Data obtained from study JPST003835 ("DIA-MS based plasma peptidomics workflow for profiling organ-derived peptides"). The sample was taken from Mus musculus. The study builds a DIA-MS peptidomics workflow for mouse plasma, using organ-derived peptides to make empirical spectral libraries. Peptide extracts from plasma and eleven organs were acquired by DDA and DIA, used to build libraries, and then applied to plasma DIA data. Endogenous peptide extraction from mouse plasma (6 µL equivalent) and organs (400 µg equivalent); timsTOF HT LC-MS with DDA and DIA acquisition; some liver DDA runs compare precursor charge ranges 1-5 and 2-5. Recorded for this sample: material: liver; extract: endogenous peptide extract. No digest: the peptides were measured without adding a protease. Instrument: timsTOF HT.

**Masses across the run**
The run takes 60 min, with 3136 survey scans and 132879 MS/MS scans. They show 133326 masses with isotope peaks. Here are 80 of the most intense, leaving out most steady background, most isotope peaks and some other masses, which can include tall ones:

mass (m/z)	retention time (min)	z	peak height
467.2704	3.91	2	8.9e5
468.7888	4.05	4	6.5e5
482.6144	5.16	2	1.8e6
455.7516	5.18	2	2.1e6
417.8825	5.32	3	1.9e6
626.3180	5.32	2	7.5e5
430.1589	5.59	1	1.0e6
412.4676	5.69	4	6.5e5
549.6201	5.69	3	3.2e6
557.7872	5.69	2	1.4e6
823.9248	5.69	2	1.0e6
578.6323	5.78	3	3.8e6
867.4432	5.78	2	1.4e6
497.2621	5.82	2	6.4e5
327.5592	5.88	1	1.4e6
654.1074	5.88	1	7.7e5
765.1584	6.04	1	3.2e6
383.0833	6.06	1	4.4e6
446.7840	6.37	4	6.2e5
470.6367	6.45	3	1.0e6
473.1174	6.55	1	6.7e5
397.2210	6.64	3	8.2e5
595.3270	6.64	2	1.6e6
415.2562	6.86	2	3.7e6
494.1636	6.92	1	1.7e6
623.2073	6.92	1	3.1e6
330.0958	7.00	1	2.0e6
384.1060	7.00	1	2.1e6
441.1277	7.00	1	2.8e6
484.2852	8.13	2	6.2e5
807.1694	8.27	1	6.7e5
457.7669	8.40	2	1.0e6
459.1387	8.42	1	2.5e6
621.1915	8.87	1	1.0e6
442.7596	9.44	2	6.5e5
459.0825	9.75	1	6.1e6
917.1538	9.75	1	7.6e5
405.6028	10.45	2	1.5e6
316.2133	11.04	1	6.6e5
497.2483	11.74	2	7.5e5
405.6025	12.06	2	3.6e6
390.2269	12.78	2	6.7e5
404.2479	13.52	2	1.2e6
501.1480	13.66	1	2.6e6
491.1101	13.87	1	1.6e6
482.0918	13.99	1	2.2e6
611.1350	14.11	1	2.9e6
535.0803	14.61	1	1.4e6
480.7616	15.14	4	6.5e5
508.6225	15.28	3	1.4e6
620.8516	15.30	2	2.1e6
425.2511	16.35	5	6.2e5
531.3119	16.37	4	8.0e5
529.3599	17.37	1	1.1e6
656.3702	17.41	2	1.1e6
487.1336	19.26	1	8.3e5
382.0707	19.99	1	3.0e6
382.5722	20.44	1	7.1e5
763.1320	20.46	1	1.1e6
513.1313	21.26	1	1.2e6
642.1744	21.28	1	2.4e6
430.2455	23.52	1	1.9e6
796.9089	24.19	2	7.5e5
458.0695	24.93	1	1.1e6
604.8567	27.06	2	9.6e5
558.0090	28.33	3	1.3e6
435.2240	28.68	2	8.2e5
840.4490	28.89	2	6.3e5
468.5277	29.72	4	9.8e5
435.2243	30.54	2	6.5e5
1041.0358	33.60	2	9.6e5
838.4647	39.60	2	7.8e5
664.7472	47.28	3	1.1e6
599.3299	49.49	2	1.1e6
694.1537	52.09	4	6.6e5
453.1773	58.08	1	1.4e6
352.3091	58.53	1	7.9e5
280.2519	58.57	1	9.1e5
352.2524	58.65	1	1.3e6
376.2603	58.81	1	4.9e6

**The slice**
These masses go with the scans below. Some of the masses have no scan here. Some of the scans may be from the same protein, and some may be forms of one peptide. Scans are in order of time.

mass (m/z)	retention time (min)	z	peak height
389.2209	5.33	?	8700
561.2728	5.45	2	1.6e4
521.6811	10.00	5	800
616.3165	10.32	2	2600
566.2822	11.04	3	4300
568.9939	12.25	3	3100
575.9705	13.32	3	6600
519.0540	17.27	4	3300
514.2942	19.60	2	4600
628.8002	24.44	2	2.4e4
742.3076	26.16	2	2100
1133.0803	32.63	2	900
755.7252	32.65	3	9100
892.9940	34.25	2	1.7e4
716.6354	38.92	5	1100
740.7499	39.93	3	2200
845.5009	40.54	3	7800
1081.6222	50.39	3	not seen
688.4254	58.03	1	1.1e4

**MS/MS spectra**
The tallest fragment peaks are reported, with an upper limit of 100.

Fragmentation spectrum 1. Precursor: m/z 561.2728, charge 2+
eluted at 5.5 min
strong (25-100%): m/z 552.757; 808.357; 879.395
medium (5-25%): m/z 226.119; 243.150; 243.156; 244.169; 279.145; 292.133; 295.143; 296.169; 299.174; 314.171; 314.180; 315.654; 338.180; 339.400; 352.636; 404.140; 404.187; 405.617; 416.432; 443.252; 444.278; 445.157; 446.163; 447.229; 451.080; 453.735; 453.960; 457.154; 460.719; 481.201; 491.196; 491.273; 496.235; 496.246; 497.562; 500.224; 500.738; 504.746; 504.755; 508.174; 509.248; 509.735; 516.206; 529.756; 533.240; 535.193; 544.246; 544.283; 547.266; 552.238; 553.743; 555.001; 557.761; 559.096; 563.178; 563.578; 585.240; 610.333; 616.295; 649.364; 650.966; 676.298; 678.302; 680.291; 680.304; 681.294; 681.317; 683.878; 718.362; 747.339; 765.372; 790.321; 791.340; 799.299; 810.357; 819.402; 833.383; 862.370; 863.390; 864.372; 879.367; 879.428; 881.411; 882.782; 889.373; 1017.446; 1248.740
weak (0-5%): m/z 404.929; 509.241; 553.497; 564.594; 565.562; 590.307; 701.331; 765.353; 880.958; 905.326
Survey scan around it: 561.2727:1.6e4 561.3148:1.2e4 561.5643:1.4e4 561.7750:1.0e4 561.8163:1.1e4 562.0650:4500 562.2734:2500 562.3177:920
Annotated peaks:
404.19,y3 +DRN
533.24,y4 +E
680.30,y5 +F
808.36,y6 +Q
879.40,y7 +A
314.18,b3 +NKA
718.36,b6 +QFE
833.38,b7 +D
516.21,y4-NH3
791.34,y6-NH3
862.37,y7-NH3
226.12,b2-NH3
296.17,b3-H2O
701.33,b6-NH3
552.76,precursor-NH3++
Call: NKAQFEDRN, 0.99

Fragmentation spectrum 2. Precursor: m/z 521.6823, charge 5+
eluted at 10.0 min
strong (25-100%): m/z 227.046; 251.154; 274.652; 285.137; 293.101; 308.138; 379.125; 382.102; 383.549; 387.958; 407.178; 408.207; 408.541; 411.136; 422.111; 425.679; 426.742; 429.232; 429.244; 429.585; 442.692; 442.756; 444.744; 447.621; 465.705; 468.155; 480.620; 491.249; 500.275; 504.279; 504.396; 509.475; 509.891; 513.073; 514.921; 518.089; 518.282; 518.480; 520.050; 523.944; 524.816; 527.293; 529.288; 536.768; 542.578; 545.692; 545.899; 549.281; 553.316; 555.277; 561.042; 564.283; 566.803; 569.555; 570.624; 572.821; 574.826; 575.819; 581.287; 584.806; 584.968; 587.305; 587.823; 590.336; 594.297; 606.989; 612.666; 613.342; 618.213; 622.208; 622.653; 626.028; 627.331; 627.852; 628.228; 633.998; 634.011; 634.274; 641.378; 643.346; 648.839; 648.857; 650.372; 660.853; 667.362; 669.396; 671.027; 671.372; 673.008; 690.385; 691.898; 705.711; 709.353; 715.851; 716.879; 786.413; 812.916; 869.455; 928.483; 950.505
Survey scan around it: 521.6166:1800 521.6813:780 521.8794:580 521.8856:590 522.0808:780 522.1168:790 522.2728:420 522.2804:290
Annotated peaks:
527.29,y5
574.83,y10++
383.55,y10+++
643.35,y11++ +H
429.23,y11+++
716.88,y12++ +F
523.94,y13+++ +H
671.03,y17+++
251.15,b2 +HI
594.30,b5 +NQT
518.28,b9++
Call: HINQTLKEAHFHSLQHRGRPPT, 0.90

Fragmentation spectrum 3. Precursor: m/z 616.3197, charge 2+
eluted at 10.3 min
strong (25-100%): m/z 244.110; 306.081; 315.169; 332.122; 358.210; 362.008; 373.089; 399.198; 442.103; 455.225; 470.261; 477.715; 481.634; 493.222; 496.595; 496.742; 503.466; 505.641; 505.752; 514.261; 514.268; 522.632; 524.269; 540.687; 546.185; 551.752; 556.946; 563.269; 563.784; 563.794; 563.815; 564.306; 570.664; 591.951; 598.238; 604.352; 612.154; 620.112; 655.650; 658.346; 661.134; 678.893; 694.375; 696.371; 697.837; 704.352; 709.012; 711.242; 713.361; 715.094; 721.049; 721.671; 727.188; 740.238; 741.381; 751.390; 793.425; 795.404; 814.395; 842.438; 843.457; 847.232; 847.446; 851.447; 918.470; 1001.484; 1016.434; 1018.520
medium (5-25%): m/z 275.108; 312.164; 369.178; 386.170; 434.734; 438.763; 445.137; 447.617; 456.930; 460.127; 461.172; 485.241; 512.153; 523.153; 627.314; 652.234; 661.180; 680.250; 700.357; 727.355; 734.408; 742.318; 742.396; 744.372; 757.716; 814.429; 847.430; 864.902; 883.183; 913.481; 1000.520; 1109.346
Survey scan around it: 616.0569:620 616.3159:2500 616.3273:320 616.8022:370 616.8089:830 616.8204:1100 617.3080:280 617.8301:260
Annotated peaks:
1018.52,y11
315.17,b3 +NVT
842.44,b9
913.48,b10 +A
514.26,b11++ +N
563.79,b12++ +V
1000.52,y11-H2O
1001.48,y11-NH3
369.18,b4-NH3
505.75,b11-NH3++
Call: NVTAGKDGVANVS, 0.90

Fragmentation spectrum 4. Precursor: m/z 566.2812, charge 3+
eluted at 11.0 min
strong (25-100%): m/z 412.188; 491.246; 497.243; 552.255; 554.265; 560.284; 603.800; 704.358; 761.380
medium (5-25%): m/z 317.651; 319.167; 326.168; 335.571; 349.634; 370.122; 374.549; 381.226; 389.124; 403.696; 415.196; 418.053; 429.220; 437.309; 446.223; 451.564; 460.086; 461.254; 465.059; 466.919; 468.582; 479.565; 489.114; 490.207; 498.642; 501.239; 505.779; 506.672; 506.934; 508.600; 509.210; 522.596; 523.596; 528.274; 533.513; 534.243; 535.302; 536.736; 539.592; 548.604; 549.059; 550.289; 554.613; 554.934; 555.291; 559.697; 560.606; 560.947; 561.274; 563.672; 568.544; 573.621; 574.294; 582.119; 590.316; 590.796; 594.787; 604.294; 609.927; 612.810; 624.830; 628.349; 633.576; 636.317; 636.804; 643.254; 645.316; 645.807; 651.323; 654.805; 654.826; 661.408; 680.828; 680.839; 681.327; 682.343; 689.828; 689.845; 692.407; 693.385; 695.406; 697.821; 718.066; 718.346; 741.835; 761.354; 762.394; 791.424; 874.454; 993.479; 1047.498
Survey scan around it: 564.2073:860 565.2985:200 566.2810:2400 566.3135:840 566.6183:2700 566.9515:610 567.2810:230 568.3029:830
Annotated peaks:
319.17,y3 +GKD
491.25,y5 +TA
590.32,y6 +V
704.36,y7 +N
761.38,y8 +G
874.45,y9 +L
415.20,b3 +EER
552.26,b4 +H
651.32,b5 +V
326.17,b5++
412.19,b7++ +GD
993.48,b9 +LG
497.24,b9++
554.27,b10++ +N
603.80,b11++ +V
689.85,b13++ +TA
718.35,b14++ +G
429.22,y9-NH3++
534.24,b4-H2O
317.65,b5-NH3++
594.79,b11-H2O++
645.32,b12-H2O++
645.81,b12-NH3++
680.84,b13-H2O++
681.33,b13-NH3++
560.28,precursor-H2O+++
560.61,precursor-NH3+++
Call: EERHVGDLGNVTAGKD, 0.99

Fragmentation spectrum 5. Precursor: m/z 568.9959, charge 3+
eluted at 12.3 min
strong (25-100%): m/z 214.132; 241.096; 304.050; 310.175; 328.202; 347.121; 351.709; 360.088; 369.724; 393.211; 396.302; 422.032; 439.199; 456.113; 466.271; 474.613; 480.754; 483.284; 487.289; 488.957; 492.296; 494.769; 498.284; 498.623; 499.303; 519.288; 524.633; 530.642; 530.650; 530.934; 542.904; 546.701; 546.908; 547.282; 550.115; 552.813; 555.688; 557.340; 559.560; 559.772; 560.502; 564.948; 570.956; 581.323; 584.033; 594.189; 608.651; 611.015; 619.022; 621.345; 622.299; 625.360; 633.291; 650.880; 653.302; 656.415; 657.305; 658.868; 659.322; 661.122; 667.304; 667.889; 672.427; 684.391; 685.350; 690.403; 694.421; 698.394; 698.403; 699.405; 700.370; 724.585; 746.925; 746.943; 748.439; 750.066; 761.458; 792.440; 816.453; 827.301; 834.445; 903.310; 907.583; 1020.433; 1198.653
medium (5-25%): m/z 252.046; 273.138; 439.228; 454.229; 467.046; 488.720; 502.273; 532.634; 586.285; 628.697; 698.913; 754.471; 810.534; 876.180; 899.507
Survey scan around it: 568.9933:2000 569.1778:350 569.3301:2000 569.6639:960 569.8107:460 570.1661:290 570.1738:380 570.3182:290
Annotated peaks: none
Call: unassigned

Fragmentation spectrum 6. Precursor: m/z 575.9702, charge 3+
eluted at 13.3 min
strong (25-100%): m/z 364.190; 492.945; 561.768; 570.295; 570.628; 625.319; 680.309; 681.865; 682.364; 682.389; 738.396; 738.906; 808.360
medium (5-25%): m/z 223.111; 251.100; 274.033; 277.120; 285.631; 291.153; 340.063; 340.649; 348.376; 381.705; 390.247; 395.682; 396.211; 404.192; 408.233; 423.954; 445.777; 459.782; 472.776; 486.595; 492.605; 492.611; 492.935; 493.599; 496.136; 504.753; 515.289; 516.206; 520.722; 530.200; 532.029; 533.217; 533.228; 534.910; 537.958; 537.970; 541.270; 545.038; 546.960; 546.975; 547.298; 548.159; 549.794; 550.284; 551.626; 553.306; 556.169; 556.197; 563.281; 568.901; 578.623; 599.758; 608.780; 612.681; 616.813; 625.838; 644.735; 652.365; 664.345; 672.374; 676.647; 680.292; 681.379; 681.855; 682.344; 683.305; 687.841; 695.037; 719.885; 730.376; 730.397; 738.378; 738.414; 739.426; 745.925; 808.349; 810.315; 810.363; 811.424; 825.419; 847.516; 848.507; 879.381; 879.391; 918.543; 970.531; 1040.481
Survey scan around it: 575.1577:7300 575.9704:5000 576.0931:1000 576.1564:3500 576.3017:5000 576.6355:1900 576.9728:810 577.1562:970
Compared with scan 1, this peptide measures about 604.36 Da heavier. The peaks in common include scan 1's y3, y4, y5, y6 and y7. Moved by the same mass: that scan's b3 to 918.54 (b8 here).
Annotated peaks:
404.19,y3 +DRN
533.23,y4 +E
680.29,y5 +F
340.65,y5++
808.36,y6 +Q
879.39,y7 +A
625.32,y10++ +KNK
681.86,y11++ +L
738.40,y12++ +L
492.61,y12+++
546.96,y13+++ +Y
251.10,b2 +SY
364.19,b3 +L
847.52,b7
918.54,b8 +A
459.78,b8++
516.21,y4-NH3
395.68,y6-H2O++
616.81,y10-NH3++
811.42,y13-NH3++
515.29,b9-NH3++
223.11,a2
570.30,precursor-NH3+++
492.94,y12+++ iso1
547.30,y13+++ iso1
570.63,precursor-NH3+++ iso1
Call: SYLLKNKAQFEDRN, 0.99

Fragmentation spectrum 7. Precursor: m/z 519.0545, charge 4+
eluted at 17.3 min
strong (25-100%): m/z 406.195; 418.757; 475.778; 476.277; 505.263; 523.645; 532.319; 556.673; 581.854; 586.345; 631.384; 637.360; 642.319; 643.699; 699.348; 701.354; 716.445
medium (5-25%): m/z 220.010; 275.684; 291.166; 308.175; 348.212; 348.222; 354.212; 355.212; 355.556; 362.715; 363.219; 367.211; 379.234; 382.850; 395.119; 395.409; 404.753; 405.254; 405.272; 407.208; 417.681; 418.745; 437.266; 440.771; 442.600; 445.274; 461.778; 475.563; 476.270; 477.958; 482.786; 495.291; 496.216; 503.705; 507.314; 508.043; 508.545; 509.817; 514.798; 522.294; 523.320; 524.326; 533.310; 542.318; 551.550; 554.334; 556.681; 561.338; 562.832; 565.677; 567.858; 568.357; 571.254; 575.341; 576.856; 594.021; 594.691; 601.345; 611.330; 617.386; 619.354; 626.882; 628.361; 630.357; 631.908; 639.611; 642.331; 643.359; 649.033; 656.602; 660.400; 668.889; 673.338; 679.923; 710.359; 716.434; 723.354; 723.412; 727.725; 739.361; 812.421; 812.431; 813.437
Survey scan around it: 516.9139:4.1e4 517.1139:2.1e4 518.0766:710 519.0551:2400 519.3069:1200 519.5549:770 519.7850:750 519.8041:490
Annotated peaks: none
Call: unassigned

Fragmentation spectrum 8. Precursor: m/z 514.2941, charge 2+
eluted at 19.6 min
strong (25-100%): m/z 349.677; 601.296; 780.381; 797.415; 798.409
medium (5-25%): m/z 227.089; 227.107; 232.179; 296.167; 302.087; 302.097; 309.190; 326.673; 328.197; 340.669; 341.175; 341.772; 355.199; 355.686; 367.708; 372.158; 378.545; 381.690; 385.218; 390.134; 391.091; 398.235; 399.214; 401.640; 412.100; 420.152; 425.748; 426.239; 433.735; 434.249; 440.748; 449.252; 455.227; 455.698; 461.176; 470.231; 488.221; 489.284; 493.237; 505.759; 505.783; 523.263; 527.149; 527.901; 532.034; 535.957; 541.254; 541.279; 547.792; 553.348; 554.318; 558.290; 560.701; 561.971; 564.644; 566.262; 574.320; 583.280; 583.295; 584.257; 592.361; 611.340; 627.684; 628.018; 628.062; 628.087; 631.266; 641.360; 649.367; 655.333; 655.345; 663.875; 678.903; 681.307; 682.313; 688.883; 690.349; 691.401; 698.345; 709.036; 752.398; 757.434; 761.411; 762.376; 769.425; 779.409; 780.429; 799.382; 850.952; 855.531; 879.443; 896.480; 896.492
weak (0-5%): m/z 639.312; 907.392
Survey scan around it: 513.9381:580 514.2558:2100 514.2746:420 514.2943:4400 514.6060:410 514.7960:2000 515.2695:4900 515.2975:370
Annotated peaks:
328.20,b3 +QKA
601.30,b6 +SGE
698.35,b7 +P
349.68,b7++
797.42,b8 +V
399.21,b8++
896.48,b9 +V
455.23,b5-NH3
583.28,b6-H2O
340.67,b7-H2O++
779.41,b8-H2O
780.38,b8-NH3
769.43,a8
505.78,precursor-NH3++
Call: QKASGEPVVL, 0.95

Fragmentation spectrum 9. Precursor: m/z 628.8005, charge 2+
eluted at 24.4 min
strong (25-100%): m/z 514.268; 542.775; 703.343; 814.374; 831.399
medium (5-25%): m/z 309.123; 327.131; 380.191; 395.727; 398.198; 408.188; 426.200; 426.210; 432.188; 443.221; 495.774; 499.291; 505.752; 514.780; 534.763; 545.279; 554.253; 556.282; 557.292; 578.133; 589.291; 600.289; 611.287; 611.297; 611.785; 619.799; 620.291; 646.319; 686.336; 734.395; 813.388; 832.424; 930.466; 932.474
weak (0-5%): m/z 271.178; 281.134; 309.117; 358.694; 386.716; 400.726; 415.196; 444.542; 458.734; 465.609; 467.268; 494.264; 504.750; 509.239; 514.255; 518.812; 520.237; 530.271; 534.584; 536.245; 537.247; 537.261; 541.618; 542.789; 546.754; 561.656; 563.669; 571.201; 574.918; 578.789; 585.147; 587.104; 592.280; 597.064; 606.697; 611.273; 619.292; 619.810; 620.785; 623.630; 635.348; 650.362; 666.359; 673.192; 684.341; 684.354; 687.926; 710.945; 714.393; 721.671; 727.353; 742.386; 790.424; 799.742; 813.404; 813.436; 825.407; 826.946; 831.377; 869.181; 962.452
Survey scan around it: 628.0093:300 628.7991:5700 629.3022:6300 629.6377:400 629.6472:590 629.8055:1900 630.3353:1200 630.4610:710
Annotated peaks:
432.19,y3 +HFE
545.28,y4 +I
646.32,y5 +T
703.34,y6 +G
831.40,y7 +Q
930.47,y8 +V
514.27,y9++ +P
542.78,y10++ +G
600.29,y11++ +D
327.13,b4
426.20,b5 +V
554.25,b6 +Q
611.27,b7 +G
825.41,b9 +TI
962.45,b10 +H
813.39,y7-H2O
814.37,y7-NH3
505.75,y9-NH3++
309.12,b4-H2O
408.19,b5-H2O
536.25,b6-H2O
546.75,b11-NH3++
619.80,precursor-H2O++
620.29,precursor-NH3++
Call: GDGPVQGTIHFE, 0.99

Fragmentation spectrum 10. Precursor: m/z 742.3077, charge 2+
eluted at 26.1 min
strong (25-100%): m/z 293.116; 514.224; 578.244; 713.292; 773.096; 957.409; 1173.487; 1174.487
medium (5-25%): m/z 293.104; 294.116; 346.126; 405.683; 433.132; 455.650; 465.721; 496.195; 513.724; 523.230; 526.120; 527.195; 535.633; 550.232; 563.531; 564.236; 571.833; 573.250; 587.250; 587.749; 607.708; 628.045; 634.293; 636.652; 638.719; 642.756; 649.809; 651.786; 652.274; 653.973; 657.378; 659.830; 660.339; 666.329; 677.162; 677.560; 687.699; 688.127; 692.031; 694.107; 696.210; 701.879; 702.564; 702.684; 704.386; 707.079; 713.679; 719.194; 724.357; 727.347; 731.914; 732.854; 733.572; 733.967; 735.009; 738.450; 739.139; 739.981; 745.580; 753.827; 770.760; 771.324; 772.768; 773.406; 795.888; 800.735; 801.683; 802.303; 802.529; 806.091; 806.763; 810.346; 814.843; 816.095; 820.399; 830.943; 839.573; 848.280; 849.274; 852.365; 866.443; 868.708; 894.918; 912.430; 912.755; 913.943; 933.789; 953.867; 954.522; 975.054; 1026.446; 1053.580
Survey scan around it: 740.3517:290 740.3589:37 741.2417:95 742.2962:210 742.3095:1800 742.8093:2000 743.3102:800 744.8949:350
Annotated peaks:
527.20,y4
771.32,y6 +PF
550.23,b5
713.29,b6 +Y
810.35,b7 +P
957.41,b8 +F
1173.49,b10 +SE
587.25,b10++
293.12,y2-H2O
1026.45,b9-H2O
513.72,b9-H2O++
578.24,b10-H2O++
642.76,b11-H2O++
346.13,int(SEE)
634.29,int(PEYPF)
587.75,b10++ iso1
1174.49,b10 iso1
Call: ADHPEYPFSEEY, 0.90

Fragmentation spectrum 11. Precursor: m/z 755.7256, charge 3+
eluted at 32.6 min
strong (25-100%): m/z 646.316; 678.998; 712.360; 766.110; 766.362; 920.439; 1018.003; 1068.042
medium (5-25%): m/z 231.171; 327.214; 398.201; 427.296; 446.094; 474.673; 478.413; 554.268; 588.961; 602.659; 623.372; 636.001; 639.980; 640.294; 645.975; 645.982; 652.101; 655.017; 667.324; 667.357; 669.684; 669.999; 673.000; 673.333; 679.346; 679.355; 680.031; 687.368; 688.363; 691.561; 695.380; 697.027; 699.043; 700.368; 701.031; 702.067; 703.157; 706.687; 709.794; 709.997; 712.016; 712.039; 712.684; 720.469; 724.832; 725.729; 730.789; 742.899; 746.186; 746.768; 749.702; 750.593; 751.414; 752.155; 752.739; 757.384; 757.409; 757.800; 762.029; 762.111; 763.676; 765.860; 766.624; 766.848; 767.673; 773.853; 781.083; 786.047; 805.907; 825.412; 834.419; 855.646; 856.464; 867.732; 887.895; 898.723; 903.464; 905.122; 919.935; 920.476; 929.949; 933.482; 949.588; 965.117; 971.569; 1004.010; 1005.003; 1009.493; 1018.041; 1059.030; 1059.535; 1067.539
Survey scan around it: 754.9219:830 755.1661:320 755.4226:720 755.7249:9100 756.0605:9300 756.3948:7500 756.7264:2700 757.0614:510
Annotated peaks:
231.17,y2 +VL
427.30,y4 +PV
856.46,y16++
920.48,y17++ +Q
554.27,b6
825.41,b9 +GTI
919.94,b18++
1018.00,b20++ +PV
1067.54,b21++ +V
712.36,y13-NH3++
1009.49,b20-NH3++
1059.03,b21-NH3++
920.44,b18++ iso1
1059.54,b21-NH3++ iso1
Call: GDGPVQGTIHFEQKASGEPVVL, 0.90

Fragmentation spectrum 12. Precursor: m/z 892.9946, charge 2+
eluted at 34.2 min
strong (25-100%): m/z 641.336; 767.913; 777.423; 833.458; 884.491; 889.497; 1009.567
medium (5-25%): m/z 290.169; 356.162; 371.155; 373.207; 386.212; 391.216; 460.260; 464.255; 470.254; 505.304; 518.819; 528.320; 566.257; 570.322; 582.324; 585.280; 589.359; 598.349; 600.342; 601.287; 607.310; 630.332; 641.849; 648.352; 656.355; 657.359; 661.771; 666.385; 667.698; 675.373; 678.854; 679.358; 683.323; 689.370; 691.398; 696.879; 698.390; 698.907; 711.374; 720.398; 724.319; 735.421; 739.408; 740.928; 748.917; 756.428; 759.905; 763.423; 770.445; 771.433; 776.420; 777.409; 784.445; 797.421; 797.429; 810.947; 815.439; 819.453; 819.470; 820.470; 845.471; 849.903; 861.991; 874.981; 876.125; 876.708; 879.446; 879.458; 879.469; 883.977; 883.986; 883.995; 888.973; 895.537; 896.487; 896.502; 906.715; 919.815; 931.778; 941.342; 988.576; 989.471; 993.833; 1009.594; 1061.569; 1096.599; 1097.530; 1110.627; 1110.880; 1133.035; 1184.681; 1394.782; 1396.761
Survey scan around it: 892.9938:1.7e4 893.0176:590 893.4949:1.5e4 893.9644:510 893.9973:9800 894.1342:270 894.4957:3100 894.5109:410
Against scan 8, this peptide measures about 757.40 Da heavier. Shared peaks include scan 8's b6, b8 and b9.
Annotated peaks:
290.17,y3 +GLT
391.22,y4 +T
689.37,y7 +GQI
776.42,y8 +S
889.50,y9 +L
988.58,y10 +V
1184.68,y12 +PV
601.29,b6
797.42,b8 +PV
896.49,b9 +V
1009.57,b10 +L
1096.60,b11 +S
641.34,b13++ +GQ
1394.78,b14 +I
833.46,b17++ +TGL
373.21,y4-H2O
879.46,b9-NH3
739.41,b15-H2O++
767.91,b16-H2O++
883.99,precursor-H2O++
884.49,precursor-NH3++
371.16,int(SGEP)
Call: QKASGEPVVLSGQITGLT, 0.99

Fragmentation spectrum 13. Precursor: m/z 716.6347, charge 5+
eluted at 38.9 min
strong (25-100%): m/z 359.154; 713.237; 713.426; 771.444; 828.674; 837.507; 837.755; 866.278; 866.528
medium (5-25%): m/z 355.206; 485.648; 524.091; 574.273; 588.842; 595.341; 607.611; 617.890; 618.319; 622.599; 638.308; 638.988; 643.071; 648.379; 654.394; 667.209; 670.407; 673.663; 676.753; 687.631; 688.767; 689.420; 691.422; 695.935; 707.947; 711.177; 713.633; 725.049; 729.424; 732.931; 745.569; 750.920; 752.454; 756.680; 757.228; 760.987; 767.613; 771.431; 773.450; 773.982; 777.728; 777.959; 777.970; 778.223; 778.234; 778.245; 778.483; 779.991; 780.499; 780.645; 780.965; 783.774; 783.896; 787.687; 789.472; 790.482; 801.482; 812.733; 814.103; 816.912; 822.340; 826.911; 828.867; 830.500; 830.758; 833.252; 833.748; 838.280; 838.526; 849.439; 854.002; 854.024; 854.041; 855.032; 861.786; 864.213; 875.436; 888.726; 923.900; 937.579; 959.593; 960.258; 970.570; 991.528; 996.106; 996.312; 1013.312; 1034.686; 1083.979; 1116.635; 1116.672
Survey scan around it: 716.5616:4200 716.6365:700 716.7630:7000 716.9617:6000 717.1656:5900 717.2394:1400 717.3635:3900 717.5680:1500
Annotated peaks: none
Call: none found

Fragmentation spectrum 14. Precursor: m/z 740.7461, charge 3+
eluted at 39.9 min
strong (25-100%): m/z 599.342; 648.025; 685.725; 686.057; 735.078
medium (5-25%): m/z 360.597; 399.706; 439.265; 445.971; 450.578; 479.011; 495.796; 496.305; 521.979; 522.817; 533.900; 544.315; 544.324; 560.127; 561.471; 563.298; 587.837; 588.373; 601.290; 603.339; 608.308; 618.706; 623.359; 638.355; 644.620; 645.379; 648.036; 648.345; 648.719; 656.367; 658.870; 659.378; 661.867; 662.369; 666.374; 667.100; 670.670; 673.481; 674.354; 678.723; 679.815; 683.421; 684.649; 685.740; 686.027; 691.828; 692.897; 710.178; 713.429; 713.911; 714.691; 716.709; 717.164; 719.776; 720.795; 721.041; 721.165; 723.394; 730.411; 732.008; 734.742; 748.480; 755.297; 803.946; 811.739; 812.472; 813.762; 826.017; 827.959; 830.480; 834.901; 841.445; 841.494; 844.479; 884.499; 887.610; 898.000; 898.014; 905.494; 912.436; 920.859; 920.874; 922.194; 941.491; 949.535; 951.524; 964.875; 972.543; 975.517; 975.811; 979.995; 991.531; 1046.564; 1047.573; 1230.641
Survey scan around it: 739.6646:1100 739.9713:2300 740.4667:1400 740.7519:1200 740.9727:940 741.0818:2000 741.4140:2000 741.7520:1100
Annotated peaks:
563.30,y4
662.37,y5 +V
975.52,y8 +AEL
1046.56,y9 +A
1230.64,y11 +PS
748.48,b6
495.80,b8++ +QN
544.32,b9++ +P
587.84,b10++ +S
623.36,b11++ +A
658.87,b12++ +A
723.39,b13++ +E
898.00,b16++ +LVH
734.74,precursor-H2O+++
735.08,precursor-NH3+++
Call: KLQKHIQNPSAAELVHFLF, 0.99

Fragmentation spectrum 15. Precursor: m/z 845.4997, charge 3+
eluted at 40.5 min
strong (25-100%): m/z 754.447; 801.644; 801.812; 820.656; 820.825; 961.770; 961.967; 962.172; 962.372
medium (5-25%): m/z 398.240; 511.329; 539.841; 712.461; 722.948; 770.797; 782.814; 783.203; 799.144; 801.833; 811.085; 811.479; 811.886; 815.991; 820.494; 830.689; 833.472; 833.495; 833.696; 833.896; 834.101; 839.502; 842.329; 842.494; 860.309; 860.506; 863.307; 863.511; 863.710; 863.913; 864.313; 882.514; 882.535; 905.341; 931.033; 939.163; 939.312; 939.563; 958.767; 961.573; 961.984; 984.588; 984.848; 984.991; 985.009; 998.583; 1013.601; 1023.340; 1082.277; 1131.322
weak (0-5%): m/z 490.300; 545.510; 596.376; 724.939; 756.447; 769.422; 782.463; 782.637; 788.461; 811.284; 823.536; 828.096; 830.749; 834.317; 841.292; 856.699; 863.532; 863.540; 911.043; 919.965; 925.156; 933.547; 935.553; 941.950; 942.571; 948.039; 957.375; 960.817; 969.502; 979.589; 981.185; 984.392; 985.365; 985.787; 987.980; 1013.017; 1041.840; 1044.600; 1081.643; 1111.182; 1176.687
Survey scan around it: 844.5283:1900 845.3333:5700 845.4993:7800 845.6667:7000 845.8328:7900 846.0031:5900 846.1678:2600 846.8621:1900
Annotated peaks:
754.45,y8
979.59,y10 +KP
490.30,y10++
782.46,y15++
842.49,b14++
939.56,b16++ +PP
1081.64,b19++ +ARG
911.04,y17-H2O++
769.42,b13-H2O++
833.50,b14-H2O++
882.51,b15-NH3++
931.03,b16-NH3++
1044.60,b18-NH3++
839.50,precursor-H2O+++
Call: LRRNVGFQVRLESKPPARGGALL, 0.90

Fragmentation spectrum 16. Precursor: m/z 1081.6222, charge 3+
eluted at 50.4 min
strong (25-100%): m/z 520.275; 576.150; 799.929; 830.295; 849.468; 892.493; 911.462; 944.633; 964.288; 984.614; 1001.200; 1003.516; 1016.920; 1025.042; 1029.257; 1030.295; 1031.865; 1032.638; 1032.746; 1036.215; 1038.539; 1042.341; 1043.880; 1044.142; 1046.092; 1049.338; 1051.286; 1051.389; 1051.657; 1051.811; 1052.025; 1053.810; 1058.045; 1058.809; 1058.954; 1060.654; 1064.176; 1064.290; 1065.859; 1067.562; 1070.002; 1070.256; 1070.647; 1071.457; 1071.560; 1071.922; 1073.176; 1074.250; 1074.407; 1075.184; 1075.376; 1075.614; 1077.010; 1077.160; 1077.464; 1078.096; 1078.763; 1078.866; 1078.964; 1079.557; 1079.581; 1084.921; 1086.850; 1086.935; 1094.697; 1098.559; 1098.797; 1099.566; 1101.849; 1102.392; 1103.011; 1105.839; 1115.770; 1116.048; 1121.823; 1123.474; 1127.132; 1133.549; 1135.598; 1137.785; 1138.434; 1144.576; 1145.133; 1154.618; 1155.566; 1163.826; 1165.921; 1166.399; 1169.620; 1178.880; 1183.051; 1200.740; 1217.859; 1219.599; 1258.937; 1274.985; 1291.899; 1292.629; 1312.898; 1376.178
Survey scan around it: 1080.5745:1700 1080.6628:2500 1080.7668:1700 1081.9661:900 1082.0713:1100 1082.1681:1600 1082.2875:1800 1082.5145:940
Annotated peaks: none
Call: no peptide assigned

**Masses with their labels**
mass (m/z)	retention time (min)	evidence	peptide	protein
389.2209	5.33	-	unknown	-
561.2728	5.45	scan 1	NKAQFEDRN	Dpy30
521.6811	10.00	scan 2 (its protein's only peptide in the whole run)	HINQTLKEAHFHSLQHRGRPPT	Vcf1 (rests on one peptide)
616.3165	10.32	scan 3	NVTAGKDGVANVS	Sod1
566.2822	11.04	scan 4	EERHVGDLGNVTAGKD	Sod1
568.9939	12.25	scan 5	unknown	-
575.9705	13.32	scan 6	SYLLKNKAQFEDRN	Dpy30
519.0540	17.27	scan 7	unknown	-
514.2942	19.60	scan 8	QKASGEPVVL	Sod1
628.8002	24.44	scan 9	GDGPVQGTIHFE	Sod1
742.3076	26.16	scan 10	ADHPEYPFSEEY	Akr1c12
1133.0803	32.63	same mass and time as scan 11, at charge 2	GDGPVQGTIHFEQKASGEPVVL	Sod1
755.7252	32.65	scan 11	GDGPVQGTIHFEQKASGEPVVL	Sod1
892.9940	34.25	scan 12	QKASGEPVVLSGQITGLT	Sod1
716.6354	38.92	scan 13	unknown	-
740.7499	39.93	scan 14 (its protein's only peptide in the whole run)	KLQKHIQNPSAAELVHFLF	Eps8l2 (rests on one peptide)
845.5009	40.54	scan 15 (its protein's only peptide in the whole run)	LRRNVGFQVRLESKPPARGGALL	Dhx30 (rests on one peptide)
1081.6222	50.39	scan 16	unknown	-
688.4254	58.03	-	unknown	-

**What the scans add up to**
- Scans 1 and 6: 2 peptides of Protein dpy-30 homolog (Dpy30, Q99LT0). These scans cover residues 86-99 of its 99 residues.
- Scans 3, 4, 8, 9, 11 and 12: 6 peptides of Superoxide dismutase [Cu-Zn] (Sod1, P08228). These scans cover residues 11-40 and 78-99 of its 154 residues.